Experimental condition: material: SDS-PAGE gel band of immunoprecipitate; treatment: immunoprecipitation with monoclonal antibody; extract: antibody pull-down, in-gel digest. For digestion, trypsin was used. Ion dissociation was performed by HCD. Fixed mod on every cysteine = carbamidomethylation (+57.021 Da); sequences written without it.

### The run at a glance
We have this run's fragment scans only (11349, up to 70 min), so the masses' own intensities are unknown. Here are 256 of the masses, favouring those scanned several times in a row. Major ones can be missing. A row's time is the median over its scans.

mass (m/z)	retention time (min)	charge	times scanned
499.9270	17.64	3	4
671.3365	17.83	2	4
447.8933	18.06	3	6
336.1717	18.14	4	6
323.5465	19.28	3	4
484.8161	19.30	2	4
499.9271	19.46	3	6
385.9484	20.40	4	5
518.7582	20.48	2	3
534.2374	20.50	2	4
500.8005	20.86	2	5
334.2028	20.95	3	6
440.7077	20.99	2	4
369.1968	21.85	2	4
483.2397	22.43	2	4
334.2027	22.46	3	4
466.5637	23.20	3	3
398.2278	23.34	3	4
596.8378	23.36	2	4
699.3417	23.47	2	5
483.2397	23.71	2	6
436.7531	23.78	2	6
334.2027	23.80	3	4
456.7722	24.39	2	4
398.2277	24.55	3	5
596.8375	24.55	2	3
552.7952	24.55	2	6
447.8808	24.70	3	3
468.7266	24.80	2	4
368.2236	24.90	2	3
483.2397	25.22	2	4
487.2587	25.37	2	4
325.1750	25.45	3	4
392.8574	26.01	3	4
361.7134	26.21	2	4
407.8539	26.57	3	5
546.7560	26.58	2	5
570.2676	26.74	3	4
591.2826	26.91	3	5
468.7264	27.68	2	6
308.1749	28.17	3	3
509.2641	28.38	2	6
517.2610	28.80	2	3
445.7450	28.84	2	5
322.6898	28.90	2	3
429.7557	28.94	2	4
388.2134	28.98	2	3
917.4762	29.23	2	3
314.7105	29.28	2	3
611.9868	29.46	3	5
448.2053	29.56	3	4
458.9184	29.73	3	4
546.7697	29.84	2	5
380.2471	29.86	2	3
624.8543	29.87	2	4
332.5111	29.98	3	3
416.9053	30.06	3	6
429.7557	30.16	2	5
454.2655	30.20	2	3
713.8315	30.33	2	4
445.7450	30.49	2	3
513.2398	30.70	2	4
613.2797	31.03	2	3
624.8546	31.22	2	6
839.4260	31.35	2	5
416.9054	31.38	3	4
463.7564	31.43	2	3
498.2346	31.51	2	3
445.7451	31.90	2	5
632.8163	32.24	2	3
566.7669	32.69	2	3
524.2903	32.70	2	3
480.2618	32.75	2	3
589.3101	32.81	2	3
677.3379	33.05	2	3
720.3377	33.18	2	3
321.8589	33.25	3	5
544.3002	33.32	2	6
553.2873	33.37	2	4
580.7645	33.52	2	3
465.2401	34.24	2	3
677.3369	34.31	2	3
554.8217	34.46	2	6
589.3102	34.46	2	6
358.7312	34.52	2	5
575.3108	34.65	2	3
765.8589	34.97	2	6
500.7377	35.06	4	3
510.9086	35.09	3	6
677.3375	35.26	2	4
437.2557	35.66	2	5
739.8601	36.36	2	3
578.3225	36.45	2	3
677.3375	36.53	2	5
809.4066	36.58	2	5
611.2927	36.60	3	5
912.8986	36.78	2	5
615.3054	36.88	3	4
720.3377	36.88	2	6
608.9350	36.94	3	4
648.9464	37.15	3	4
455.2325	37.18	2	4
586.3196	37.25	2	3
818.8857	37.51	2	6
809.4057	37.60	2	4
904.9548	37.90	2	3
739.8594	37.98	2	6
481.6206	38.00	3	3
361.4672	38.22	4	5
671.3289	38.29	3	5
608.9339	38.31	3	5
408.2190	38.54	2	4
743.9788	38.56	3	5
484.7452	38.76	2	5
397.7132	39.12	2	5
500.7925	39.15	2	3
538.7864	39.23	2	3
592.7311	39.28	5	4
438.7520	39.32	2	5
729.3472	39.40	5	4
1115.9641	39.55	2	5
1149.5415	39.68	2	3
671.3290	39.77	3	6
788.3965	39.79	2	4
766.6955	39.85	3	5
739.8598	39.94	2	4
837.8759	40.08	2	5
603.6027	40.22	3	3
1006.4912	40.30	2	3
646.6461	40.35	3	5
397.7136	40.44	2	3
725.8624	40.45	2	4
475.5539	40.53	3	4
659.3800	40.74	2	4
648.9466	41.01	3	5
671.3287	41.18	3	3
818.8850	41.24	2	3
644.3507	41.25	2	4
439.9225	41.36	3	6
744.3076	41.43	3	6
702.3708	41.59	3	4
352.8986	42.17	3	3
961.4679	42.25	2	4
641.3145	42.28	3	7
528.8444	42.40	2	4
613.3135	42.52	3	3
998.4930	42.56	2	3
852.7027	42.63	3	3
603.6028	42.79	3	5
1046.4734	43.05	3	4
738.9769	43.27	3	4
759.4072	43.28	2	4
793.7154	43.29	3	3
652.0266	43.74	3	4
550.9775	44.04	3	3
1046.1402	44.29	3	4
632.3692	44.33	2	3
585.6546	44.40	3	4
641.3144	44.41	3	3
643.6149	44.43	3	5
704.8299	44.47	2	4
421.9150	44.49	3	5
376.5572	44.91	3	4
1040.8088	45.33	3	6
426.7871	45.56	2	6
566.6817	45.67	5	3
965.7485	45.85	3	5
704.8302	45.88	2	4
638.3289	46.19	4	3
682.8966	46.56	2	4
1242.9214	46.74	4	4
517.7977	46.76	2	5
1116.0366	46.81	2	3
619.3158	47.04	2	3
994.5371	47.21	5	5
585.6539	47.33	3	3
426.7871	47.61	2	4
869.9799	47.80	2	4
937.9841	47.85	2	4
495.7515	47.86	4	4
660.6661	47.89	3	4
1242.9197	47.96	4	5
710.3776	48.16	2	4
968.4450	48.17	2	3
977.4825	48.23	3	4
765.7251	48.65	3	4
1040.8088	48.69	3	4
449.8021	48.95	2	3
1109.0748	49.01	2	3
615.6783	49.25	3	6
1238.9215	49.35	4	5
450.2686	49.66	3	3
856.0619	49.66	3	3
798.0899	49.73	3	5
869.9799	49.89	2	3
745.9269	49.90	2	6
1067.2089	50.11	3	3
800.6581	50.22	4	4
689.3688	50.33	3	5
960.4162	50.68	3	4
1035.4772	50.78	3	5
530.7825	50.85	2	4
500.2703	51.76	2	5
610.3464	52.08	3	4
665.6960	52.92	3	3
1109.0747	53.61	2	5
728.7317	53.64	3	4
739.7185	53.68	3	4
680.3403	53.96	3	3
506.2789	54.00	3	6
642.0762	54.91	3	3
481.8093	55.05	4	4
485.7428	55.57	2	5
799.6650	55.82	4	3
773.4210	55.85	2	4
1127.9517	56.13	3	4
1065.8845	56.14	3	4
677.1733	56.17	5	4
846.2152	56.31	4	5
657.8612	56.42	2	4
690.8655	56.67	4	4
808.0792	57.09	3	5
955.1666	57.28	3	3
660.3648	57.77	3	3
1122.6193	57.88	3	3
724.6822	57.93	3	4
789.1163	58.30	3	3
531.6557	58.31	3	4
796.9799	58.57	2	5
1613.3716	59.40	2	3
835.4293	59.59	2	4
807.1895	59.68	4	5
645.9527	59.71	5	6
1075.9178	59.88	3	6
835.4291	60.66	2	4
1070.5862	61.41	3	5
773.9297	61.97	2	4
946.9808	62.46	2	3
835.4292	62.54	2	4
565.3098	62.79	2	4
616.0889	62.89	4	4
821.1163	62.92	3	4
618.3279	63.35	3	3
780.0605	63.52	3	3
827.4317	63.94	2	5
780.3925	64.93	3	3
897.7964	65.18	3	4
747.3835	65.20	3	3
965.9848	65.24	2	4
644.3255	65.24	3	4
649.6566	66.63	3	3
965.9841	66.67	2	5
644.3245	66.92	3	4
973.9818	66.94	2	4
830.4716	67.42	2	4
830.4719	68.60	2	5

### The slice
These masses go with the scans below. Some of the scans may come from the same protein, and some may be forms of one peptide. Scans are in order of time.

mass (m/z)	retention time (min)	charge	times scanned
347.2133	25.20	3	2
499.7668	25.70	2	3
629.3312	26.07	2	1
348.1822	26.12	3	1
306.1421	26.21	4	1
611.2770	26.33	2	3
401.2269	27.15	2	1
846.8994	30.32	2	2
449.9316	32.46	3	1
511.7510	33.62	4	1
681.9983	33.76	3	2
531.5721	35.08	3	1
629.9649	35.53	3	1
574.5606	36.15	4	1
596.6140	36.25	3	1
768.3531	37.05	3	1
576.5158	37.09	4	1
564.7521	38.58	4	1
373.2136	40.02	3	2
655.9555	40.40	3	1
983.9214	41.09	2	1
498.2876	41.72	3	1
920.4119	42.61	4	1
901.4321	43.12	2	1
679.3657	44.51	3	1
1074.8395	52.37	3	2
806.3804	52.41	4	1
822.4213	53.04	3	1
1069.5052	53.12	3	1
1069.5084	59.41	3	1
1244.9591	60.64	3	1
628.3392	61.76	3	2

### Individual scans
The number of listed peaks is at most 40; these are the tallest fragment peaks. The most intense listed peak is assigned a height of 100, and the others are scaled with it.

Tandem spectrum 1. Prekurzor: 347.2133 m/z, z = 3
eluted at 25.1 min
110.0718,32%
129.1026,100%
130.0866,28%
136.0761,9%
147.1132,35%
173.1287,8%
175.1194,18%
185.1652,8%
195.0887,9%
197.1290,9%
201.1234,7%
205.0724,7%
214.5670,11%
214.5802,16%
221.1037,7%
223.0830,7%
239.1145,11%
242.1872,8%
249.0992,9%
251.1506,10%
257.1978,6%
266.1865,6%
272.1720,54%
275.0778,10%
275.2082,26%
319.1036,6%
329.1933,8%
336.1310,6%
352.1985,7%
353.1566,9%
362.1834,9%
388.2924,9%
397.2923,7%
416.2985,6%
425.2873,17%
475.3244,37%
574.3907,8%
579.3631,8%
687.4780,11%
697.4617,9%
Leading candidate: NTHLVSLKK
Reliability: 0.99
Protein: 2-oxoglutarate dehydrogenase-like, mitochondrial (OGDHL, Q9ULD0, Homo sapiens)
Labelled peaks: 147.11: y_1 +K, 275.21: y_2 +K, 388.29: y_3 +L, 475.32: y_4 +S, 574.39: y_5 +V, 687.48: y_6 +L, 353.16: b_3 +NTH, 129.10: y_1-H2O, 130.09: y_1-NH3, 257.20: y_2-H2O, 336.13: b_3-NH3, 352.20: int. THL, 110.07: Imm-H

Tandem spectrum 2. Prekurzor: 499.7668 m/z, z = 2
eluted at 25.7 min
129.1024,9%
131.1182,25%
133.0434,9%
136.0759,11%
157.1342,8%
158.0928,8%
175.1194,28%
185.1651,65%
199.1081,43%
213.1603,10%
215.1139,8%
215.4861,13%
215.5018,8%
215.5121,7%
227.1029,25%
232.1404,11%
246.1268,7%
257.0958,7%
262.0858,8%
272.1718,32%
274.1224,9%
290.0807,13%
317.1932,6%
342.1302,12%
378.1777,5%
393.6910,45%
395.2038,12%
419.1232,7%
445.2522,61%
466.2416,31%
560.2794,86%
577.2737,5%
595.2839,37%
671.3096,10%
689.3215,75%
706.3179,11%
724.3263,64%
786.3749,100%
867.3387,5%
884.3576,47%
Leading candidate: VIPEDGAAAR
Reliability: 0.99
Protein: 2-oxoglutarate dehydrogenase-like, mitochondrial (OGDHL, Q9ULD0, Homo sapiens)
Labelled peaks: 175.12: y_1 +R, 317.19: y_3 +AA, 445.25: y_5 +GA, 560.28: y_6 +D, 689.32: y_7 +E, 786.37: y_8 +P, 393.69: y_8^2, 213.16: b_2 +VI, 158.09: y_1-NH3, 671.31: y_7-H2O, 185.17: a_2, 199.11: int. PE-CO, 227.10: int. PE, 342.13: int. PED

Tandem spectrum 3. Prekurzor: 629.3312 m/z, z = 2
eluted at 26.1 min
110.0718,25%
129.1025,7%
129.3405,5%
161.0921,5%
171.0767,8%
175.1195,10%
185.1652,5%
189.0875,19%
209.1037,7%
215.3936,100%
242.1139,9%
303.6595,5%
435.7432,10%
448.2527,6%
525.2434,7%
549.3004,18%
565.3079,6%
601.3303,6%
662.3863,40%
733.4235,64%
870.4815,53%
Leading candidate: TSAQHALTSVSR
Reliability: 0.99
Protein: C-X-C chemokine receptor type 4 (CXCR4, P61073, Homo sapiens)
Labelled peaks: 175.12: y_1 +R, 448.25: y_4 +SVS, 549.30: y_5 +T, 662.39: y_6 +L, 733.42: y_7 +A, 870.48: y_8 +H, 435.74: y_8^2, 189.09: b_2 +TS, 525.24: b_5 +AQH, 171.08: b_2-H2O, 242.11: b_3-H2O, 161.09: a_2, 209.10: int. HA, 110.07: Imm-H

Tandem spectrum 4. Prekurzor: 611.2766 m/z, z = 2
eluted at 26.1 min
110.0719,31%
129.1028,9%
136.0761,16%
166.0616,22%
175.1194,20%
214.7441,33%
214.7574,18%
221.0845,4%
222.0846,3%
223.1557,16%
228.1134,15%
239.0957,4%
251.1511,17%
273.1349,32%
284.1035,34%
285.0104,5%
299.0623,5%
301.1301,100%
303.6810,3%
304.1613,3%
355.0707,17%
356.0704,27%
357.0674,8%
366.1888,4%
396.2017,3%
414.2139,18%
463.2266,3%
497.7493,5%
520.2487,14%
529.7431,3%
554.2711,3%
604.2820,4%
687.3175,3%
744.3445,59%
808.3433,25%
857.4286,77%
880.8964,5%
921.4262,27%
Leading candidate: YHLGM[Oxidation]YHER
Reliability: 0.99
Protein: 2-oxoglutarate dehydrogenase-like, mitochondrial (OGDHL, Q9ULD0, Homo sapiens)
Labelled peaks: 175.12: y_1 +R, 304.16: y_2 +E, 604.28: y_4 +YH, 808.34: y_6 +GM[Oxidation], 921.43: y_7 +L, 529.74: y_8^2 +H, 301.13: b_2 +YH, 414.21: b_3 +L, 687.32: y_5-CH4SO, 744.34: y_6-CH4SO, 857.43: y_7-CH4SO, 497.75: y_8-CH4SO^2, 396.20: b_3-H2O, 554.27: b_5-CH4SO, 273.13: a_2, 223.16: int. HL-CO, 251.15: int. HL, 110.07: Imm-H, 136.08: Imm-Y

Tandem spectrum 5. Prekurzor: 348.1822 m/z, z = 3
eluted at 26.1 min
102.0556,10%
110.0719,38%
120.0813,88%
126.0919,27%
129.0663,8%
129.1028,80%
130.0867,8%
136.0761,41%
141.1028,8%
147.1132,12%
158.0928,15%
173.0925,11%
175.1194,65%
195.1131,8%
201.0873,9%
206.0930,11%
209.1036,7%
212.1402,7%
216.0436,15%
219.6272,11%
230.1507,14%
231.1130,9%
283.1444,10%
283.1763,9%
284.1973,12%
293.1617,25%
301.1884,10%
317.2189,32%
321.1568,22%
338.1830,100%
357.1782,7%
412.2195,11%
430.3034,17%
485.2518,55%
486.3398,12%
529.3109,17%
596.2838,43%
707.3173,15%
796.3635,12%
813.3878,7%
Leading candidate: TKAEQFYR
Reliability: 0.99
Protein: 2-oxoglutarate dehydrogenase-like, mitochondrial (OGDHL, Q9ULD0, Homo sapiens)
Labelled peaks: 175.12: y_1 +R, 338.18: y_2 +Y, 485.25: y_3 +F, 813.39: y_6 +AEQ, 230.15: b_2 +TK, 301.19: b_3 +A, 158.09: y_1-NH3, 321.16: y_2-NH3, 596.28: y_4-NH3, 796.36: y_6-NH3, 212.14: b_2-H2O, 283.18: b_3-H2O, 412.22: b_4-H2O, 173.09: int. AE-CO, 201.09: int. AE, 102.06: Imm-E, 120.08: Imm-F, 136.08: Imm-Y

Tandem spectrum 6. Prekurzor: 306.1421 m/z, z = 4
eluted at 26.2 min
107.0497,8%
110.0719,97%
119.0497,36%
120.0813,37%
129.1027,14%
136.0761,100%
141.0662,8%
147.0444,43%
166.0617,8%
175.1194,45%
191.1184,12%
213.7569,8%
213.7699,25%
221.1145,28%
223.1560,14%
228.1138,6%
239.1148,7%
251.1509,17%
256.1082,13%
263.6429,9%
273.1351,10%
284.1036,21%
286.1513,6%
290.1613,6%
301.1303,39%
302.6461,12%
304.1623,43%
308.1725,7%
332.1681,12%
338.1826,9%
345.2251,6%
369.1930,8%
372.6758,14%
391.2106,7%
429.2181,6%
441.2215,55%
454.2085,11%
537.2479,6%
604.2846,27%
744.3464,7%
The same neutral mass as scan 4, at another charge and at about the same time. Recurring here: that scan's b_2, y_1, y_2 and y_4.
Leading candidate: YHLGM[Oxidation]YHER
Reliability: 0.99
Protein: 2-oxoglutarate dehydrogenase-like, mitochondrial (OGDHL, Q9ULD0, Homo sapiens)
Labelled peaks: 175.12: y_1 +R, 304.16: y_2 +E, 441.22: y_3 +H, 221.11: y_3^2, 604.28: y_4 +Y, 302.65: y_4^2, 301.13: b_2 +YH, 286.15: y_2-H2O, 744.35: y_6-CH4SO, 273.14: a_2, 223.16: int. HL-CO, 251.15: int. HL, 308.17: int. HLG, 110.07: Imm-H, 136.08: Imm-Y

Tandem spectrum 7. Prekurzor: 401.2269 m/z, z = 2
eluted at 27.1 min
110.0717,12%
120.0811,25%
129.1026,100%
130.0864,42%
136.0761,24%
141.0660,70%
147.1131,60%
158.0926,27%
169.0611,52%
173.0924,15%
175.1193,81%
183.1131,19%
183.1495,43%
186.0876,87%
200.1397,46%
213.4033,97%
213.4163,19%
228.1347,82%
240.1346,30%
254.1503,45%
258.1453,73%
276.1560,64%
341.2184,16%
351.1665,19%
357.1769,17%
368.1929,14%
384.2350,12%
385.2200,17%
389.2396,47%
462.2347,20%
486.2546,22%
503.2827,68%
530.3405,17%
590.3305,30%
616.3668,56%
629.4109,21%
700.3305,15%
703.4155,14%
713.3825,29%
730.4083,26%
Leading candidate: ANINIEK
Reliability: 0.99
Protein: Ras-related protein Rab-10 (RAB10, P61026, Homo sapiens)
Labelled peaks: 147.11: y_1 +K, 276.16: y_2 +E, 389.24: y_3 +I, 503.28: y_4 +N, 616.37: y_5 +I, 730.41: y_6 +N, 186.09: b_2 +AN, 129.10: y_1-H2O, 130.09: y_1-NH3, 258.15: y_2-H2O, 486.25: y_4-NH3, 713.38: y_6-NH3, 169.06: b_2-NH3, 158.09: a_2, 200.14: int. NI-CO, 228.13: int. NI, 341.22: int. INI, 357.18: int. NIE

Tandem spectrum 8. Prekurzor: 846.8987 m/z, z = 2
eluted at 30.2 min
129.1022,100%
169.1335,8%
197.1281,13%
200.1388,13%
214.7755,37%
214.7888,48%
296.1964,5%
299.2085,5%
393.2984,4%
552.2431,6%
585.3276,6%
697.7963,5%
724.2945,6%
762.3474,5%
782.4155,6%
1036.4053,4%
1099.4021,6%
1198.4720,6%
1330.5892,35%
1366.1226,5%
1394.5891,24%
Leading candidate: VAKPVVEMDGDEM[Oxidation]TR
Reliability: 0.90
Protein: Isocitrate dehydrogenase [NADP], mitochondrial (IDH2, P48735, Homo sapiens)
Labelled peaks: 552.24: y_4, 724.29: y_6 +GD, 1099.40: y_9 +EMD, 1198.47: y_10 +V, 1394.59: y_12 +PV, 697.80: y_12^2, 299.21: b_3 +VAK, 1330.59: y_12-CH4SO

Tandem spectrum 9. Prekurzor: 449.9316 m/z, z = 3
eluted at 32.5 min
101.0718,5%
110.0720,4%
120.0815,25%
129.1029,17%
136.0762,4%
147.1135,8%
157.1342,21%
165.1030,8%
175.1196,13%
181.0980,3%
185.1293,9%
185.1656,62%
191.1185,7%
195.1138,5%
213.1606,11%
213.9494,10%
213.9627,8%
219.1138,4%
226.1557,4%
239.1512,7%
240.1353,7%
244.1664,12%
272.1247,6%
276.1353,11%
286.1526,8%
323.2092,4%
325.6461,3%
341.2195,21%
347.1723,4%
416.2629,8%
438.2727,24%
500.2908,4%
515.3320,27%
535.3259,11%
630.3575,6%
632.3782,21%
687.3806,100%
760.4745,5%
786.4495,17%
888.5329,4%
Leading candidate: LAFQQKPPPPPK
Reliability: 0.99
Protein: ATP-dependent clpX-like chaperone, mitochondrial (CLPX, O76031, Homo sapiens)
Labelled peaks: 147.11: y_1 +K, 244.17: y_2 +P, 341.22: y_3 +P, 438.27: y_4 +P, 535.33: y_5 +P, 632.38: y_6 +P, 760.47: y_7 +K, 888.53: y_8 +Q, 185.13: b_2 +LA, 129.10: y_1-H2O, 226.16: y_2-H2O, 323.21: y_3-H2O, 500.29: y_9-NH3^2, 157.13: a_2, 347.17: int. AFQ, 101.07: Imm-Q, 120.08: Imm-F
Likely interfering peptide: LVGDVIQR (2+, m/z 450.27): 175.12: y_1, 213.16: b_2, 416.26: y_3, 515.33: y_4, 630.36: y_5, 687.38: y_6, 786.45: y_7

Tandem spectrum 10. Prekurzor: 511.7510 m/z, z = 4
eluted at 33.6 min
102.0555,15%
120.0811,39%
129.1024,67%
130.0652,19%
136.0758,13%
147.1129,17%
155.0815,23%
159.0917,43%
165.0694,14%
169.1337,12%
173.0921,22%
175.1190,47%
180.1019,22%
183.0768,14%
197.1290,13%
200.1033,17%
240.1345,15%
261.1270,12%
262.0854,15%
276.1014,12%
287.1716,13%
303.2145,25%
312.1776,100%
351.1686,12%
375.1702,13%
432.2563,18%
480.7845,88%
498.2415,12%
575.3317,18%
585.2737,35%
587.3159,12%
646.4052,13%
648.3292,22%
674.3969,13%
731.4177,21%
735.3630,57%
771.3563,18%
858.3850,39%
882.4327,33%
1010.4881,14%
Leading candidate: QKFETPGVM[Oxidation]QFSSEEKR
Reliability: 0.90
Protein: 2-oxoglutarate dehydrogenase-like, mitochondrial (OGDHL, Q9ULD0, Homo sapiens)
Labelled peaks: 175.12: y_1 +R, 303.21: y_2 +K, 432.26: y_3 +E, 648.33: y_5 +SE, 735.36: y_6 +S, 882.43: y_7 +F, 1010.49: y_8 +Q, 240.13: b_2-NH3, 120.08: b_2-H2O^2, 375.17: int. VM[Oxidation]Q, 102.06: Imm-E
Likely interfering peptide: AQIM[Oxidation]NVSWSADHR (3+, m/z 510.91): 200.10: b_2, 312.18: y_2, 498.24: y_4, 585.27: y_5, 771.36: y_6, 858.39: y_7

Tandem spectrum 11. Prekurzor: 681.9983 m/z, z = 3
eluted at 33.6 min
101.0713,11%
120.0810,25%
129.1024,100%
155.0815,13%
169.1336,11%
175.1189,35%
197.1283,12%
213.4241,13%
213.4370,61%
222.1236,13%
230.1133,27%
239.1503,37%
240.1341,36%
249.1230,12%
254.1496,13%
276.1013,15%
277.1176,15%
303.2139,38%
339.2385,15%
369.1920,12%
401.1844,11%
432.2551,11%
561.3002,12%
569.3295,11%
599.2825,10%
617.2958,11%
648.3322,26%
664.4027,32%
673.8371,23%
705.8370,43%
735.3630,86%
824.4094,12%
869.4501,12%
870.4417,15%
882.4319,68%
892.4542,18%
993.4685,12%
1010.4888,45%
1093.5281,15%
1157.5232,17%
Same neutral mass as scan 10, in a different charge state and at about the same time. The peaks in common include that scan's y_1, y_2, y_3, y_5, y_6, y_7 and y_8.
Leading candidate: QKFETPGVM[Oxidation]QFSSEEKR
Reliability: 0.99
Protein: 2-oxoglutarate dehydrogenase-like, mitochondrial (OGDHL, Q9ULD0, Homo sapiens)
Labelled peaks: 175.12: y_1 +R, 303.21: y_2 +K, 432.26: y_3 +E, 561.30: y_4 +E, 648.33: y_5 +S, 735.36: y_6 +S, 882.43: y_7 +F, 1010.49: y_8 +Q, 1157.52: y_9 +M[Oxidation], 705.84: y_12^2 +PGV, 993.47: y_8-NH3, 1093.53: y_9-CH4SO, 673.84: y_12-CH4SO^2, 239.15: b_2-H2O, 240.13: b_2-NH3, 120.08: b_2-H2O^2, 617.30: b_5-NH3, 869.45: b_8-H2O, 870.44: b_8-NH3, 101.07: a_1, 155.08: int. PG, 249.12: int. FE-CO, 254.15: int. PGV, 276.10: int. M[Oxidation]Q, 277.12: int. FE, 401.18: int. PGVM[Oxidation]

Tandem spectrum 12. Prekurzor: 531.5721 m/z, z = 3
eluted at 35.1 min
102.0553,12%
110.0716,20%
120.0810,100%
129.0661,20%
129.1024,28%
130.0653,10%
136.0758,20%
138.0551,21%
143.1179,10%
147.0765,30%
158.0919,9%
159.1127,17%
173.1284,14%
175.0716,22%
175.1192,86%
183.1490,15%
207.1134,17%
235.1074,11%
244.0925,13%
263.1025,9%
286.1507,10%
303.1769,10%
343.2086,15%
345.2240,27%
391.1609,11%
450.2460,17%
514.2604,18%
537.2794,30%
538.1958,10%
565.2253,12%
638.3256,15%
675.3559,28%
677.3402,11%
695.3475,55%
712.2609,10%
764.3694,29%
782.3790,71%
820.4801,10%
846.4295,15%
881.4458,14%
Leading candidate: SSFDQM[Oxidation]VSGTSFQR
Reliability: 0.99
Protein: 2-oxoglutarate dehydrogenase-like, mitochondrial (OGDHL, Q9ULD0, Homo sapiens)
Labelled peaks: 175.12: y_1 +R, 303.18: y_2 +Q, 450.25: y_3 +F, 537.28: y_4 +S, 638.33: y_5 +T, 695.35: y_6 +G, 782.38: y_7 +S, 881.45: y_8 +V, 175.07: b_2 +SS, 565.23: b_5 +FDQ, 712.26: b_6 +M[Oxidation], 158.09: y_1-NH3, 286.15: y_2-NH3, 677.34: y_6-H2O, 764.37: y_7-H2O, 147.08: a_2, 207.11: int. SF-CO, 235.11: int. SF, 244.09: int. DQ, 263.10: int. FD, 391.16: int. FDQ, 538.20: int. FDQM[Oxidation], 120.08: Imm-F

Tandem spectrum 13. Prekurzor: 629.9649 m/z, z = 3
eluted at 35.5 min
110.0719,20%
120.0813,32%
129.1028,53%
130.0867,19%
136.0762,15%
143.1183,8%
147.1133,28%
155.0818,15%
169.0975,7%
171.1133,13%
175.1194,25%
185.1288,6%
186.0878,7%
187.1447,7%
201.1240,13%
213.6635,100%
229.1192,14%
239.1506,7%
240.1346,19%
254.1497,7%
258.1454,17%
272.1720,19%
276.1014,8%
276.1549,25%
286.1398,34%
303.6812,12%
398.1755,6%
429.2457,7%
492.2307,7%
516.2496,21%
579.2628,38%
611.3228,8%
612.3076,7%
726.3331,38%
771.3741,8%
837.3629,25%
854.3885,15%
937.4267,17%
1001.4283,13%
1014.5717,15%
Relative to scan 11, the neutral mass is about 156.10 Da lighter. Shifted by that mass: scan 11's y_2 to 147.11 (y_1 here), y_3 to 276.15 (y_2 here), y_5 to 492.23 (y_4 here), y_6 to 579.26 (y_5 here), y_7 to 726.33 (y_6 here).
Leading candidate: QKFETPGVM[Oxidation]QFSSEEK
Reliability: 0.90
Protein: 2-oxoglutarate dehydrogenase-like, mitochondrial (OGDHL, Q9ULD0, Homo sapiens)
Labelled peaks: 147.11: y_1 +K, 276.15: y_2 +E, 492.23: y_4 +SE, 579.26: y_5 +S, 726.33: y_6 +F, 854.39: y_7 +Q, 1001.43: y_8 +M[Oxidation], 129.10: y_1-H2O, 130.09: y_1-NH3, 258.15: y_2-H2O, 837.36: y_7-NH3, 937.43: y_8-CH4SO, 239.15: b_2-H2O, 240.13: b_2-NH3, 516.25: b_4-NH3, 771.37: b_7-NH3, 155.08: int. PG, 254.15: int. PGV, 276.10: int. M[Oxidation]Q, 120.08: Imm-F

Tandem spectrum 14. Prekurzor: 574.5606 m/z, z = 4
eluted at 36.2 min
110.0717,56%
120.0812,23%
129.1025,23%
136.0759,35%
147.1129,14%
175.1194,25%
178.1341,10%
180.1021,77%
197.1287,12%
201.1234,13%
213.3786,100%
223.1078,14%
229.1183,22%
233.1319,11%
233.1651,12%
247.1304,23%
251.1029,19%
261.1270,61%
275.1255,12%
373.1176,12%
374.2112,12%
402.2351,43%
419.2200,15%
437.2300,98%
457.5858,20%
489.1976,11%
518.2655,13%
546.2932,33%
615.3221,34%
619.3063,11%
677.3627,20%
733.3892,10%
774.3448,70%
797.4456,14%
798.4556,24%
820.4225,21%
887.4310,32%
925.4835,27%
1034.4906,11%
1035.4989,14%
Leading candidate: RARPIWYVGRDPAAAPATGNR
Reliability: 0.60
Next best: none of these (0.40)
Protein: 2-oxoglutarate dehydrogenase-like, mitochondrial (OGDHL, Q9ULD0, Homo sapiens), if the peptide is right
Labelled peaks: 175.12: y_1 +R, 518.27: y_5, 615.32: y_6 +P, 925.48: y_10, 457.59: b_11^3, 677.36: b_11-NH3^2, 136.08: Imm-Y

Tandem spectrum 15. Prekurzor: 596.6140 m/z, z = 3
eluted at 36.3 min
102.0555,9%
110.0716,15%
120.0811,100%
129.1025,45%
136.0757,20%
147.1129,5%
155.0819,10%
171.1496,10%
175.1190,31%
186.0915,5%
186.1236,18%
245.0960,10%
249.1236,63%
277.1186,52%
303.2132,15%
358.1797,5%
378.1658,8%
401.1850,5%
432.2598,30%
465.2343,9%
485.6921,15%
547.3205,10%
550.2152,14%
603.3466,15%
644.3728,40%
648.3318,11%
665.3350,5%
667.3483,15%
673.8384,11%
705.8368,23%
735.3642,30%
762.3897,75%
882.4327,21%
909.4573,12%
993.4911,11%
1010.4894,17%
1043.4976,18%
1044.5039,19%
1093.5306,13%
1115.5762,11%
Relative to scan 11, the neutral mass is about 256.15 Da lighter. Recurring here: that scan's y_1, y_2, y_3, y_5, y_6, y_7, y_8 and y_12^2.
Leading candidate: FETPGVM[Oxidation]QFSSEEKR
Reliability: 0.99
Protein: 2-oxoglutarate dehydrogenase-like, mitochondrial (OGDHL, Q9ULD0, Homo sapiens)
Labelled peaks: 175.12: y_1 +R, 303.21: y_2 +K, 432.26: y_3 +E, 648.33: y_5 +SE, 735.36: y_6 +S, 882.43: y_7 +F, 1010.49: y_8 +Q, 705.84: y_12^2, 277.12: b_2 +FE, 378.17: b_3 +T, 1093.53: y_9-CH4SO, 673.84: y_12-CH4SO^2, 249.12: a_2, 155.08: int. PG, 401.19: int. PGVM[Oxidation], 102.06: Imm-E, 120.08: Imm-F

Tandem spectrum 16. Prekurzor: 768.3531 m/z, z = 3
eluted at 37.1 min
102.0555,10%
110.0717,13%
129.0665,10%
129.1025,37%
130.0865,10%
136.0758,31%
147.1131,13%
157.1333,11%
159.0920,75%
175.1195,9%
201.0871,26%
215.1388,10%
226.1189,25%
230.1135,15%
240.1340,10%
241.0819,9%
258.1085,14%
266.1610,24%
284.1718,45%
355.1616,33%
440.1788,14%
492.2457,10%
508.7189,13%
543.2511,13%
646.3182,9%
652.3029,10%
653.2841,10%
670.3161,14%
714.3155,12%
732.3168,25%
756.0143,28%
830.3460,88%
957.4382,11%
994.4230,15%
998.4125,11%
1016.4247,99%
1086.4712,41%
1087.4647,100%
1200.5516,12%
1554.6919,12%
Leading candidate: QEAEKYPGAELAWCQEEHK
Reliability: 0.99
Protein: 2-oxoglutarate dehydrogenase-like, mitochondrial (OGDHL, Q9ULD0, Homo sapiens)
Labelled peaks: 147.11: y_1 +K, 284.17: y_2 +H, 670.32: y_5 +QEE, 830.35: y_6 +C, 1016.42: y_7 +W, 508.72: y_7^2, 1087.46: y_8 +A, 1200.55: y_9 +L, 1554.69: y_13, 258.11: b_2 +QE, 129.10: y_1-H2O, 130.09: y_1-NH3, 266.16: y_2-H2O, 652.30: y_5-H2O, 653.28: y_5-NH3, 998.41: y_7-H2O, 241.08: b_2-NH3, 440.18: b_4-H2O, 732.32: b_6-NH3, 957.44: b_9-NH3, 1086.47: b_10-NH3, 543.25: b_10-H2O^2, 230.11: a_2, 129.07: int. GA, 201.09: int. EA, 226.12: int. PGA, 355.16: int. PGAE, 492.25: int. AEKY, 102.06: Imm-E, 110.07: Imm-H, 136.08: Imm-Y, 159.09: Imm-W

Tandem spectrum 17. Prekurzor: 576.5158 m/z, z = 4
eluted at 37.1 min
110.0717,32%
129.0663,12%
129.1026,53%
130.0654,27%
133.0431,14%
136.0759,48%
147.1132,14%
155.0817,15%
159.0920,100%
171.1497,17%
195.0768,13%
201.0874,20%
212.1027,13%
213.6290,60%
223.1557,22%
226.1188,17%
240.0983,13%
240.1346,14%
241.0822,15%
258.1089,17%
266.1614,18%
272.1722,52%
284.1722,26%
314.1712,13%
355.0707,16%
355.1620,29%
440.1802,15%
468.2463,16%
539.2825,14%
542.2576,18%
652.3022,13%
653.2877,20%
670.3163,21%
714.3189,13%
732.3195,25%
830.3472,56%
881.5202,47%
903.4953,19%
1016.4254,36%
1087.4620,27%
Same neutral mass as scan 16, in a different charge state and at about the same time. Recurring here: scan 16's b_2, y_1, y_2, y_5, y_6, y_7 and y_8.
Leading candidate: QEAEKYPGAELAWCQEEHK
Reliability: 0.90
Protein: 2-oxoglutarate dehydrogenase-like, mitochondrial (OGDHL, Q9ULD0, Homo sapiens)
Labelled peaks: 147.11: y_1 +K, 284.17: y_2 +H, 542.26: y_4 +EE, 670.32: y_5 +Q, 830.35: y_6 +C, 1016.43: y_7 +W, 1087.46: y_8 +A, 258.11: b_2 +QE, 129.10: y_1-H2O, 266.16: y_2-H2O, 652.30: y_5-H2O, 653.29: y_5-NH3, 240.10: b_2-H2O, 241.08: b_2-NH3, 440.18: b_4-H2O, 732.32: b_6-NH3, 129.07: int. GA, 155.08: int. PG, 201.09: int. EA, 226.12: int. PGA, 314.17: int. AEL, 355.16: int. PGAE, 468.25: int. PGAEL, 539.28: int. PGAELA, 110.07: Imm-H, 133.04: Imm-C(cam), 136.08: Imm-Y, 159.09: Imm-W

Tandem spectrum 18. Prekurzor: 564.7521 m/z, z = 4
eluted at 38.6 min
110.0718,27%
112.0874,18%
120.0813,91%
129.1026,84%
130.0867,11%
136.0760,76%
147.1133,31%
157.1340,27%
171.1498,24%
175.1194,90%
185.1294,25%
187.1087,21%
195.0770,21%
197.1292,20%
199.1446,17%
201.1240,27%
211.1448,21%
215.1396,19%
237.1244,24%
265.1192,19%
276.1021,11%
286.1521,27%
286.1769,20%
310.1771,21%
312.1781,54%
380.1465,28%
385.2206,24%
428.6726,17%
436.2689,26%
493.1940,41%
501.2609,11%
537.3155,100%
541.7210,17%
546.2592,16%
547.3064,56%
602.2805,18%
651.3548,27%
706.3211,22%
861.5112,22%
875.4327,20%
Leading candidate: RGHNEM[Oxidation]DEPM[Oxidation]FTQPLMYK
Reliability: 0.90
Protein: 2-oxoglutarate dehydrogenase-like, mitochondrial (OGDHL, Q9ULD0, Homo sapiens)
Labelled peaks: 147.11: y_1 +K, 310.18: y_2 +Y, 651.35: y_5 +PLM, 428.67: b_7^2, 493.19: b_8^2 +E, 541.72: b_9^2 +P, 129.10: y_1-H2O, 130.09: y_1-NH3, 110.07: Imm-H, 112.09: Imm-R-NH3, 120.08: Imm-F, 136.08: Imm-Y

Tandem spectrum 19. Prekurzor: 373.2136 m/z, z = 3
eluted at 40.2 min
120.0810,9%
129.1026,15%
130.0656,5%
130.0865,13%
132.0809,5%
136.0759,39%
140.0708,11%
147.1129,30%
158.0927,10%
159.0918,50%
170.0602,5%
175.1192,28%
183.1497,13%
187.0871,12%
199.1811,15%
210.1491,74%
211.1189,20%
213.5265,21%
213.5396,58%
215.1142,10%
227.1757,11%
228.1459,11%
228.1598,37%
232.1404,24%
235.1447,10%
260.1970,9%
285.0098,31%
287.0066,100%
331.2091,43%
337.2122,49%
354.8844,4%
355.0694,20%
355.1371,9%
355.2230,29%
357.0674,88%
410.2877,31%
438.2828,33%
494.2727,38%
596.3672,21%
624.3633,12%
Leading candidate: ARPIWYVGR
Reliability: 0.99
Protein: 2-oxoglutarate dehydrogenase-like, mitochondrial (OGDHL, Q9ULD0, Homo sapiens)
Labelled peaks: 175.12: y_1 +R, 232.14: y_2 +G, 331.21: y_3 +V, 494.27: y_4 +Y, 228.15: b_2 +AR, 438.28: b_4 +PI, 624.36: b_5 +W, 158.09: y_1-NH3, 215.11: y_2-NH3, 211.12: b_2-NH3, 410.29: a_4, 596.37: a_5, 136.08: Imm-Y, 159.09: Imm-W

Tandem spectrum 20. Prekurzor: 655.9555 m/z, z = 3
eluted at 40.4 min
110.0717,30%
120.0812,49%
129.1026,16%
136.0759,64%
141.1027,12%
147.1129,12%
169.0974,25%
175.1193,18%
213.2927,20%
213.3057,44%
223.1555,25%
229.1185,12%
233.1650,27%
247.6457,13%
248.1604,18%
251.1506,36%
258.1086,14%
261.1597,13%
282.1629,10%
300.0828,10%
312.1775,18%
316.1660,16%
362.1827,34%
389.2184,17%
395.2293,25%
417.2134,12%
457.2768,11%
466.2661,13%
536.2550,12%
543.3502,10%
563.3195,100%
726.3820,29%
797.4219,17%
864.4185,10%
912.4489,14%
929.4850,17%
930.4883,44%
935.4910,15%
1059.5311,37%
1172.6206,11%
Leading candidate: FLQM[Oxidation]SNDDSDAYPAFTK
Reliability: 0.99
Protein: 2-oxoglutarate dehydrogenase-like, mitochondrial (OGDHL, Q9ULD0, Homo sapiens)
Labelled peaks: 147.11: y_1 +K, 248.16: y_2 +T, 395.23: y_3 +F, 466.27: y_4 +A, 563.32: y_5 +P, 282.16: y_5^2, 726.38: y_6 +Y, 797.42: y_7 +A, 912.45: y_8 +D, 261.16: b_2 +FL, 389.22: b_3 +Q, 536.26: b_4 +M[Oxidation], 129.10: y_1-H2O, 233.17: a_2, 141.10: int. PA-CO, 169.10: int. PA, 316.17: int. PAF, 417.21: int. PAFT, 120.08: Imm-F, 136.08: Imm-Y

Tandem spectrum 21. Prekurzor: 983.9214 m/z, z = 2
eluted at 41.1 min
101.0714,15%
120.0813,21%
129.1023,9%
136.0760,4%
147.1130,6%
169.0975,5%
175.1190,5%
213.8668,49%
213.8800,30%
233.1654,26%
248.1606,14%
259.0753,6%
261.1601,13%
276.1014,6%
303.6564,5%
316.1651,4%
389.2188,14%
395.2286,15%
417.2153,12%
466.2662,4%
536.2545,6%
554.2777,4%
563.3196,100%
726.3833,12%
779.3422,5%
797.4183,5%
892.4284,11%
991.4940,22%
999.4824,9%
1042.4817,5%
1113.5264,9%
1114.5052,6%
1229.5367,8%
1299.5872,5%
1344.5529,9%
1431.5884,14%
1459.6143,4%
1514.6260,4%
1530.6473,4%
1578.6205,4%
Against scan 20, this peptide measures about 0.98 Da heavier. Shared peaks include scan 20's b_4, y_1, y_2, y_3, y_4, y_5, y_6 and y_7.
Leading candidate: FLQM[Oxidation]SN[Deamidated]DDSDAYPAFTK
Reliability: 0.99
Protein: 2-oxoglutarate dehydrogenase-like, mitochondrial (OGDHL, Q9ULD0, Homo sapiens)
Labelled peaks: 147.11: y_1 +K, 248.16: y_2 +T, 395.23: y_3 +F, 466.27: y_4 +A, 563.32: y_5 +P, 726.38: y_6 +Y, 797.42: y_7 +A, 999.48: y_9 +SD, 1114.51: y_10 +D, 1229.54: y_11 +D, 1344.55: y_12 +N[Deamidated], 1431.59: y_13 +S, 1578.62: y_14 +M[Oxidation], 261.16: b_2 +FL, 389.22: b_3 +Q, 536.25: b_4 +M[Oxidation], 129.10: y_1-H2O, 1514.63: y_14-CH4SO, 233.17: a_2, 169.10: int. PA, 276.10: int. QM[Oxidation], 316.17: int. PAF, 417.22: int. PAFT, 101.07: Imm-Q, 120.08: Imm-F, 136.08: Imm-Y

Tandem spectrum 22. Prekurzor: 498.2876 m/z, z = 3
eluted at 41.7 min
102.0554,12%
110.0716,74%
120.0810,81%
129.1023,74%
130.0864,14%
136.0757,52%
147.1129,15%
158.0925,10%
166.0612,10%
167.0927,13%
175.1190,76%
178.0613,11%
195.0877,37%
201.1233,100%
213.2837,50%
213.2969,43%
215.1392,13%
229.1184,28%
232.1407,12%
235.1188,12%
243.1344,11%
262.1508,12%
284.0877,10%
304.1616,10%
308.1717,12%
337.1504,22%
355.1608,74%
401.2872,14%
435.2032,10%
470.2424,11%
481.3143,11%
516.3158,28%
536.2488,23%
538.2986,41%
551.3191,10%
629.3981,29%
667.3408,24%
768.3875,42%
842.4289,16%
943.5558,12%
Leading candidate: GHLEIGEKLDIIR
Reliability: 0.99
Protein: Serine--tRNA ligase, mitochondrial (SARS2, Q9NP81, Homo sapiens)
Labelled peaks: 175.12: y_1 +R, 401.29: y_3 +II, 516.32: y_4 +D, 629.40: y_5 +L, 943.56: y_8 +GEK, 195.09: b_2 +GH, 308.17: b_3 +L, 304.16: b_6^2 +EIG, 158.09: y_1-NH3, 167.09: a_2, 102.06: Imm-E, 110.07: Imm-H

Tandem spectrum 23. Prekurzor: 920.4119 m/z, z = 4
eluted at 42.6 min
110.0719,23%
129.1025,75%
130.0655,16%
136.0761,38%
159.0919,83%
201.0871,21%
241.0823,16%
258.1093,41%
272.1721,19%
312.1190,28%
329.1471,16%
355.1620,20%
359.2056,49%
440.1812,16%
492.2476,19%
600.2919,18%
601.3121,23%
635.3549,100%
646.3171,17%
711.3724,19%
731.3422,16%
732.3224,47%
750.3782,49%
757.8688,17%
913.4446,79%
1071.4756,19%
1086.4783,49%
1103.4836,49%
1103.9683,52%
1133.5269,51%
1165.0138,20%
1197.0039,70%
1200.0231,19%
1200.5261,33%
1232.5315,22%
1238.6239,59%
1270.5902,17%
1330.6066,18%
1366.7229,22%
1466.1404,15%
Leading candidate: QEAEKYPGAELAWCQEEHKNM[Oxidation]GYYDYISPR
Reliability: 0.90
Protein: 2-oxoglutarate dehydrogenase-like, mitochondrial (OGDHL, Q9ULD0, Homo sapiens)
Labelled peaks: 272.17: y_2 +PR, 359.21: y_3 +S, 635.35: y_5 +YI, 750.38: y_6 +D, 913.44: y_7 +Y, 1133.53: y_9 +GY, 258.11: b_2 +QE, 329.15: b_3 +A, 1330.61: y_11-CH4SO, 241.08: b_2-NH3, 312.12: b_3-NH3, 440.18: b_4-H2O, 731.34: b_6-H2O, 732.32: b_6-NH3, 1086.48: b_10-NH3, 600.29: b_11-NH3^2, 1270.59: b_12-NH3, 201.09: int. EA, 355.16: int. PGAE, 492.25: int. AEKY, 110.07: Imm-H, 136.08: Imm-Y, 159.09: Imm-W

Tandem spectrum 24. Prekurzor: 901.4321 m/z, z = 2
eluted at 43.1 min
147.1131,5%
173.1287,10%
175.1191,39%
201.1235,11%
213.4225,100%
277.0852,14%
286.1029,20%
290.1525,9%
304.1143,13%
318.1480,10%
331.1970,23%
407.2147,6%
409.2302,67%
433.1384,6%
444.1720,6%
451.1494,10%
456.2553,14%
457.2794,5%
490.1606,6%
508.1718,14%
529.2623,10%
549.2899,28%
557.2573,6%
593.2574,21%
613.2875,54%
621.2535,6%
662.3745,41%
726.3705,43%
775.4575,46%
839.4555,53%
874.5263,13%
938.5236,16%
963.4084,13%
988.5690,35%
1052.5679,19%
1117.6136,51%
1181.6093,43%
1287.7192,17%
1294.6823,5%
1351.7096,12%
Leading candidate: SSEM[Oxidation]GIENVILGM[Oxidation]PHR
Reliability: 0.99
Protein: 2-oxoglutarate dehydrogenase-like, mitochondrial (OGDHL, Q9ULD0, Homo sapiens)
Labelled peaks: 175.12: y_1 +R, 409.23: y_3 +PH, 613.29: y_5 +GM[Oxidation], 726.37: y_6 +L, 839.46: y_7 +I, 938.52: y_8 +V, 1052.57: y_9 +N, 1181.61: y_10 +E, 1294.68: y_11 +I, 1351.71: y_12 +G, 304.11: b_3 +SSE, 451.15: b_4 +M[Oxidation], 508.17: b_5 +G, 621.25: b_6 +I, 963.41: b_9 +ENV, 549.29: y_5-CH4SO, 662.37: y_6-CH4SO, 775.46: y_7-CH4SO, 874.53: y_8-CH4SO, 988.57: y_9-CH4SO, 1117.61: y_10-CH4SO, 1287.72: y_12-CH4SO, 286.10: b_3-H2O, 433.14: b_4-H2O, 444.17: b_5-CH4SO, 490.16: b_5-H2O, 557.26: b_6-CH4SO, 593.26: a_6, 277.09: int. EM[Oxidation], 318.15: int. M[Oxidation]GI

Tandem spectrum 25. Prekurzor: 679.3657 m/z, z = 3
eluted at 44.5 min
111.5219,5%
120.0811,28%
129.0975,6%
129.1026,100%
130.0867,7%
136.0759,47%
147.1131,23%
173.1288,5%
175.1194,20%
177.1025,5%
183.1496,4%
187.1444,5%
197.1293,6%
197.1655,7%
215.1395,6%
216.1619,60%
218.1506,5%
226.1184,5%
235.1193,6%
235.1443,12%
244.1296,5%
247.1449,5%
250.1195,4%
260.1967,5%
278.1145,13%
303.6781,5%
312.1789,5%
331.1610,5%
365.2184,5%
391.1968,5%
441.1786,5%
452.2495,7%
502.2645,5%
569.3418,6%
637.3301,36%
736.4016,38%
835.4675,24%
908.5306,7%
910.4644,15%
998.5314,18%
Leading candidate: KIYNYLDKYVVGQSFAK
Reliability: 0.99
Protein: ATP-dependent clpX-like chaperone, mitochondrial (CLPX, O76031, Homo sapiens)
Labelled peaks: 147.11: y_1 +K, 218.15: y_2 +A, 365.22: y_3 +F, 452.25: y_4 +S, 637.33: y_6 +GQ, 736.40: y_7 +V, 835.47: y_8 +V, 998.53: y_9 +Y, 910.46: b_7, 129.10: y_1-H2O, 130.09: y_1-NH3, 502.26: b_4-NH3, 244.13: int. DK, 250.12: int. YN-CO, 278.11: int. YN, 391.20: int. IYN, 441.18: int. YNY, 120.08: Imm-F, 136.08: Imm-Y

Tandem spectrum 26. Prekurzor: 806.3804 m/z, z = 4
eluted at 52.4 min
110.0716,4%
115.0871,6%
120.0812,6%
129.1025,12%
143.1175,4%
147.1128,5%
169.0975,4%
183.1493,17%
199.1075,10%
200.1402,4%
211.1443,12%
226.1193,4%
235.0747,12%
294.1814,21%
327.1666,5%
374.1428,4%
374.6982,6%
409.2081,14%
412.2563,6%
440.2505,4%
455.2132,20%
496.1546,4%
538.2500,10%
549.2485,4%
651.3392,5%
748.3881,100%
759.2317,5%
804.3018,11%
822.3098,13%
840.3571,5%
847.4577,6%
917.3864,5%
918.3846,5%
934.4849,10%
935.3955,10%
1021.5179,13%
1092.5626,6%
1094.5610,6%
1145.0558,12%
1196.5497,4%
Leading candidate: SM[Oxidation]TCPATGIPEDM[Oxidation]LTHIGSVASSVPLEDFK
Reliability: 0.90
Protein: 2-oxoglutarate dehydrogenase-like, mitochondrial (OGDHL, Q9ULD0, Homo sapiens)
Labelled peaks: 147.11: y_1 +K, 294.18: y_2 +F, 409.21: y_3 +D, 538.25: y_4 +E, 651.34: y_5 +L, 748.39: y_6 +P, 374.70: y_6^2, 847.46: y_7 +V, 934.48: y_8 +S, 1021.52: y_9 +S, 1092.56: y_10 +A, 235.07: b_2 +SM[Oxidation], 496.15: b_4 +TC, 822.31: b_8, 935.40: b_9 +I, 129.10: y_1-H2O, 804.30: b_8-H2O, 917.39: b_9-H2O, 169.10: int. PA, 183.15: int. IP-CO, 211.14: int. IP, 327.17: int. PATG, 440.25: int. PATGI, 455.21: int. IPED, 110.07: Imm-H, 120.08: Imm-F, 918.38: b_9-H2O isotope

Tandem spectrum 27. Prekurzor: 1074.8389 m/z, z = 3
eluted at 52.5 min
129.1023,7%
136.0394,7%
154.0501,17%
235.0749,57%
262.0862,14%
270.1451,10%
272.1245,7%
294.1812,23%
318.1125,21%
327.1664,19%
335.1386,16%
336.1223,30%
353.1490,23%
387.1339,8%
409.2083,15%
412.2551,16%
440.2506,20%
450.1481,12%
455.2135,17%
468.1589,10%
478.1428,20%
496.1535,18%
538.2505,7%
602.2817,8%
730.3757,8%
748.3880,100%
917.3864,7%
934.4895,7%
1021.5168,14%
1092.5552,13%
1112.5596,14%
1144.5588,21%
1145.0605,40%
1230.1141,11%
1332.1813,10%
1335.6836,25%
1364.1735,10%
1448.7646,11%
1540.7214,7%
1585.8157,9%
The same neutral mass as scan 26, at another charge and at about the same time. The peaks in common include scan 26's b_4, y_2, y_3, y_4, y_6, y_8, y_9 and y_10.
Leading candidate: SM[Oxidation]TCPATGIPEDM[Oxidation]LTHIGSVASSVPLEDFK
Reliability: 0.90
Protein: 2-oxoglutarate dehydrogenase-like, mitochondrial (OGDHL, Q9ULD0, Homo sapiens)
Labelled peaks: 294.18: y_2 +FK, 409.21: y_3 +D, 538.25: y_4 +E, 748.39: y_6 +PL, 934.49: y_8 +SV, 1021.52: y_9 +S, 1092.56: y_10 +A, 1335.68: y_13 +GSV, 1448.76: y_14 +I, 1585.82: y_15 +H, 1144.56: y_21^2, 1364.17: y_26^2, 235.07: b_2 +SM[Oxidation], 336.12: b_3 +T, 496.15: b_4 +C, 129.10: y_1-H2O, 730.38: y_6-H2O, 1112.56: y_21-CH4SO^2, 1332.18: y_26-CH4SO^2, 272.12: b_3-CH4SO, 318.11: b_3-H2O, 478.14: b_4-H2O, 917.39: b_9-H2O, 468.16: a_4, 262.09: int. TC, 270.15: int. PAT, 327.17: int. PATG, 440.25: int. PATGI, 455.21: int. IPED, 602.28: int. PLEDF, 1145.06: y_21^2 isotope

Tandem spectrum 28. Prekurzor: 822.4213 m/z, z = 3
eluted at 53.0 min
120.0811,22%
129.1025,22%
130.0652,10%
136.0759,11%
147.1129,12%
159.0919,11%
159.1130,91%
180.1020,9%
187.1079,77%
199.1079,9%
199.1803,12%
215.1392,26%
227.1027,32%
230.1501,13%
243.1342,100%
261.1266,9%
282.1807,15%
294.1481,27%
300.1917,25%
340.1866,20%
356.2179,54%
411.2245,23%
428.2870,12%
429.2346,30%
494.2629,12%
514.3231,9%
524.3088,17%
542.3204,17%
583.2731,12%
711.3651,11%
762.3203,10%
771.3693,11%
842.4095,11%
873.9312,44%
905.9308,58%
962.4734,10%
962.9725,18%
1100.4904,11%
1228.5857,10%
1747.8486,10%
Leading candidate: SVLELIPELNEKEEAYNSLM[Oxidation]K
Reliability: 0.99
Protein: Leucine-rich PPR motif-containing protein, mitochondrial (LRPPRC, P42704, Homo sapiens)
Labelled peaks: 147.11: y_1 +K, 294.15: y_2 +M[Oxidation], 494.26: y_4 +SL, 771.37: y_6 +YN, 842.41: y_7 +A, 1100.49: y_9 +EE, 1228.59: y_10 +K, 905.93: y_15^2, 962.47: y_16^2 +I, 187.11: b_2 +SV, 300.19: b_3 +L, 429.23: b_4 +E, 542.32: b_5 +L, 129.10: y_1-H2O, 230.15: y_2-CH4SO, 873.93: y_15-CH4SO^2, 282.18: b_3-H2O, 411.22: b_4-H2O, 524.31: b_5-H2O, 159.11: a_2, 514.32: a_5, 199.11: int. PE-CO, 215.14: int. LE-CO, 227.10: int. PE, 243.13: int. LE, 261.13: int. LM[Oxidation], 340.19: int. IPE, 356.22: int. LEL, 583.27: int. PELNE, 711.37: int. PELNEK, 136.08: Imm-Y, 962.97: y_16^2 isotope

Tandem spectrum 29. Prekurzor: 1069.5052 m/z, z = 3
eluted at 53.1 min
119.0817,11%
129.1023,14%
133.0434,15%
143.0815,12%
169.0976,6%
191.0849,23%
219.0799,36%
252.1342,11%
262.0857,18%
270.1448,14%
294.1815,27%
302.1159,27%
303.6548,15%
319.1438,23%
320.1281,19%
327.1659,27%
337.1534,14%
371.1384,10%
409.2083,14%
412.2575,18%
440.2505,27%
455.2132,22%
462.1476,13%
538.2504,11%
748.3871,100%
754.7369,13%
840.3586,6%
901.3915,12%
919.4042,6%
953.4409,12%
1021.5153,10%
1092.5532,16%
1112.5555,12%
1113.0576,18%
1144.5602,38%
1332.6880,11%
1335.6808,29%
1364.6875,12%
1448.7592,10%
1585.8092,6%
Against scan 26, this peptide measures about 16.00 Da lighter. Recurring here: scan 26's y_2, y_3, y_4, y_6, y_9 and y_10. Shifted by that mass: scan 26's b_2 to 219.08, b_9 to 919.40.
Leading candidate: SMTCPATGIPEDM[Oxidation]LTHIGSVASSVPLEDFK
Reliability: 0.90
Protein: 2-oxoglutarate dehydrogenase-like, mitochondrial (OGDHL, Q9ULD0, Homo sapiens)
Labelled peaks: 294.18: y_2 +FK, 409.21: y_3 +D, 538.25: y_4 +E, 748.39: y_6 +PL, 1021.52: y_9 +SSV, 1092.55: y_10 +A, 1335.68: y_13 +GSV, 1448.76: y_14 +I, 1585.81: y_15 +H, 1144.56: y_21^2, 219.08: b_2 +SM, 320.13: b_3 +T, 919.40: b_9, 129.10: y_1-H2O, 1112.56: y_21-CH4SO^2, 302.12: b_3-H2O, 462.15: b_4-H2O, 901.39: b_9-H2O, 191.08: a_2, 169.10: int. PA, 252.13: int. PAT-H2O, 262.09: int. TC, 270.14: int. PAT, 327.17: int. PATG, 440.25: int. PATGI, 455.21: int. IPED, 133.04: Imm-C(cam), 1113.06: y_21-CH4SO^2 isotope

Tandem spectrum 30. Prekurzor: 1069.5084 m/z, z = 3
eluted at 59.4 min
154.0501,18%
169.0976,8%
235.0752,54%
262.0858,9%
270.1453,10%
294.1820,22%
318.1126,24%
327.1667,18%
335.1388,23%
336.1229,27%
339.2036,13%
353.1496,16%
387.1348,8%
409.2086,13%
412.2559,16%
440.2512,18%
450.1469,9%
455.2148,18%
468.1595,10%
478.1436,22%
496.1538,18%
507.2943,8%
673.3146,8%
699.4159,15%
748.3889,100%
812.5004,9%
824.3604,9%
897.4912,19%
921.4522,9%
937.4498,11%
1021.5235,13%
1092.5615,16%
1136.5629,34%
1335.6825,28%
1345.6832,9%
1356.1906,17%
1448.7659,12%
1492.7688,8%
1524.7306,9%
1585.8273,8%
Same precursor as scan 29, but 6 min later. A modification may sit on another residue here, which would move the fragments between the two sites. The peaks in common include that scan's y_2, y_3, y_6, y_9, y_10, y_13, y_14 and y_15.
Leading candidate: SM[Oxidation]TCPATGIPEDMLTHIGSVASSVPLEDFK
Reliability: 0.90
Protein: 2-oxoglutarate dehydrogenase-like, mitochondrial (OGDHL, Q9ULD0, Homo sapiens)
Labelled peaks: 294.18: y_2 +FK, 409.21: y_3 +D, 748.39: y_6 +PLE, 1021.52: y_9 +SSV, 1092.56: y_10 +A, 1335.68: y_13 +GSV, 1448.77: y_14 +I, 1585.83: y_15 +H, 1136.56: y_21^2, 1356.19: y_26^2, 235.08: b_2 +SM[Oxidation], 336.12: b_3 +T, 496.15: b_4 +C, 318.11: b_3-H2O, 478.14: b_4-H2O, 468.16: a_4, 169.10: int. PA, 262.09: int. TC, 270.15: int. PAT, 327.17: int. PATG, 440.25: int. PATGI, 455.21: int. IPED

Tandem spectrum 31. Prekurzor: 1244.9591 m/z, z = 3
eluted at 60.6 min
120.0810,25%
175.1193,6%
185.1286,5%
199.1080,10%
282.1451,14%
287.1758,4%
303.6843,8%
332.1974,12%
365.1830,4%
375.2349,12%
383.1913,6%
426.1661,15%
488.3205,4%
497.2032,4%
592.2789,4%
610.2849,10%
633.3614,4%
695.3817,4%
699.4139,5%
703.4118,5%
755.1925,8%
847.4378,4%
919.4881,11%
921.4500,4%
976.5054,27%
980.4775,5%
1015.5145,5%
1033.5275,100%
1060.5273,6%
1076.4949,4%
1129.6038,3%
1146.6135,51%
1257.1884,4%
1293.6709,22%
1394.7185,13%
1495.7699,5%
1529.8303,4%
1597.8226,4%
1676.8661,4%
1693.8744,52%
Leading candidate: LAFYDLQEADLDKEFQLPTTTFIGGSENTLSLR
Reliability: 0.99
Protein: 2-oxoglutarate dehydrogenase-like, mitochondrial (OGDHL, Q9ULD0, Homo sapiens)
Labelled peaks: 175.12: y_1 +R, 375.23: y_3 +SL, 488.32: y_4 +L, 703.41: y_6 +NT, 919.49: y_8 +SE, 976.51: y_9 +G, 1033.53: y_10 +G, 1146.61: y_11 +I, 1293.67: y_12 +F, 1394.72: y_13 +T, 1495.77: y_14 +T, 1693.87: y_16 +PT, 847.44: y_16^2, 185.13: b_2 +LA, 332.20: b_3 +F, 610.28: b_5 +YD, 980.48: b_8 +LQE, 1015.51: y_10-H2O, 1129.60: y_11-NH3, 1676.87: y_16-NH3, 592.28: b_5-H2O, 1060.53: b_18-NH3^2, 199.11: int. PT, 426.17: int. FYD, 497.20: int. AFYD, 120.08: Imm-F

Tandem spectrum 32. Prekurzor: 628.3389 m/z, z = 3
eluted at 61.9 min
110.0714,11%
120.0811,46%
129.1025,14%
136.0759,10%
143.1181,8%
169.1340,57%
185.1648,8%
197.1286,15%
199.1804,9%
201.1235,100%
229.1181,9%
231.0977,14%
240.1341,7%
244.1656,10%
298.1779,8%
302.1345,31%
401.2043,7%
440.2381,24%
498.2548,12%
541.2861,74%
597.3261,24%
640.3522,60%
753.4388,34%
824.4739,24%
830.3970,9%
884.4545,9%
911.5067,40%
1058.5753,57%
Leading candidate: DLPVTEAVFSALVTGHAR
Reliability: 0.90
Protein: Leucine-rich PPR motif-containing protein, mitochondrial (LRPPRC, P42704, Homo sapiens)
Labelled peaks: 440.24: y_4, 541.29: y_5 +T, 640.35: y_6 +V, 753.44: y_7 +L, 824.47: y_8 +A, 911.51: y_9 +S, 1058.58: y_10 +F, 229.12: b_2 +DL, 201.12: a_2, 298.18: a_3, 169.13: int. PV-CO, 197.13: int. PV, 231.10: int. TE, 302.13: int. TEA, 401.20: int. VTEA, 498.25: int. PVTEA, 597.33: int. PVTEAV, 110.07: Imm-H, 120.08: Imm-F

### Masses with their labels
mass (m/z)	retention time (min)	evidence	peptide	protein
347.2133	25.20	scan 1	NTHLVSLKK	OGDHL
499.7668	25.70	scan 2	VIPEDGAAAR	OGDHL
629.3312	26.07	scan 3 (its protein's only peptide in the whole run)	TSAQHALTSVSR	CXCR4 (rests on one peptide)
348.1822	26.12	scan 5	TKAEQFYR	OGDHL
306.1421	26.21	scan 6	YHLGM[Oxidation]YHER	OGDHL
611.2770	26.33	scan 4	YHLGM[Oxidation]YHER	OGDHL
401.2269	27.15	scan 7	ANINIEK	RAB10
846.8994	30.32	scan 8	VAKPVVEMDGDEM[Oxidation]TR	IDH2
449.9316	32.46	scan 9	LAFQQKPPPPPK	CLPX
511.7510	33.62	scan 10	QKFETPGVM[Oxidation]QFSSEEKR	OGDHL
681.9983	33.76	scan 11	QKFETPGVM[Oxidation]QFSSEEKR	OGDHL
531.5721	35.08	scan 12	SSFDQM[Oxidation]VSGTSFQR	OGDHL
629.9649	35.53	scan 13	QKFETPGVM[Oxidation]QFSSEEK	OGDHL
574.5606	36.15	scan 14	RARPIWYVGRDPAAAPATGNR (uncertain)	OGDHL, if the peptide is right
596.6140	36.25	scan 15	FETPGVM[Oxidation]QFSSEEKR	OGDHL
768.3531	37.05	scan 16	QEAEKYPGAELAWCQEEHK	OGDHL
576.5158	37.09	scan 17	QEAEKYPGAELAWCQEEHK	OGDHL
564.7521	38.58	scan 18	RGHNEM[Oxidation]DEPM[Oxidation]FTQPLMYK	OGDHL
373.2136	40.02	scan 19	ARPIWYVGR	OGDHL
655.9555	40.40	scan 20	FLQM[Oxidation]SNDDSDAYPAFTK	OGDHL
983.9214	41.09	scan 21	FLQM[Oxidation]SN[Deamidated]DDSDAYPAFTK	OGDHL
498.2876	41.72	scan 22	GHLEIGEKLDIIR	SARS2
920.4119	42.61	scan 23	QEAEKYPGAELAWCQEEHKNM[Oxidation]GYYDYISPR	OGDHL
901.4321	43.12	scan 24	SSEM[Oxidation]GIENVILGM[Oxidation]PHR	OGDHL
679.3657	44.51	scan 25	KIYNYLDKYVVGQSFAK	CLPX
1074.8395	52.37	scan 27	SM[Oxidation]TCPATGIPEDM[Oxidation]LTHIGSVASSVPLEDFK	OGDHL
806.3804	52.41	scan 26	SM[Oxidation]TCPATGIPEDM[Oxidation]LTHIGSVASSVPLEDFK	OGDHL
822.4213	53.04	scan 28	SVLELIPELNEKEEAYNSLM[Oxidation]K	LRPPRC
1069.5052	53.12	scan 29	SMTCPATGIPEDM[Oxidation]LTHIGSVASSVPLEDFK	OGDHL
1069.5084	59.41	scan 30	SM[Oxidation]TCPATGIPEDMLTHIGSVASSVPLEDFK	OGDHL
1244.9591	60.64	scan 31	LAFYDLQEADLDKEFQLPTTTFIGGSENTLSLR	OGDHL
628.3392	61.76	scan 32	DLPVTEAVFSALVTGHAR	LRPPRC

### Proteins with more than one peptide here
- Scans 1, 2, 4, 5, 6, 10, 11, 12, 13, 15, 16, 17, 18, 19, 20, 21, 23, 24, 26, 27, 29, 30 and 31: 16 peptides of 2-oxoglutarate dehydrogenase-like, mitochondrial (OGDHL, Q9ULD0, Homo sapiens). These scans cover residues 159-191, 223-239, 284-299, 336-344, 375-382, 498-515, 588-617, 785-801, 856-879, 929-958, 966-974 and 986-994 of its 1010 residues. Scan 14 may belong here too.
- Scans 9 and 25: 2 peptides of ATP-dependent clpX-like chaperone, mitochondrial (CLPX, O76031, Homo sapiens). These scans cover residues 159-187 of its 633 residues.
- Scans 28 and 32: 2 peptides of Leucine-rich PPR motif-containing protein, mitochondrial (LRPPRC, P42704, Homo sapiens). These scans cover residues 227-244 and 1306-1326 of its 1394 residues.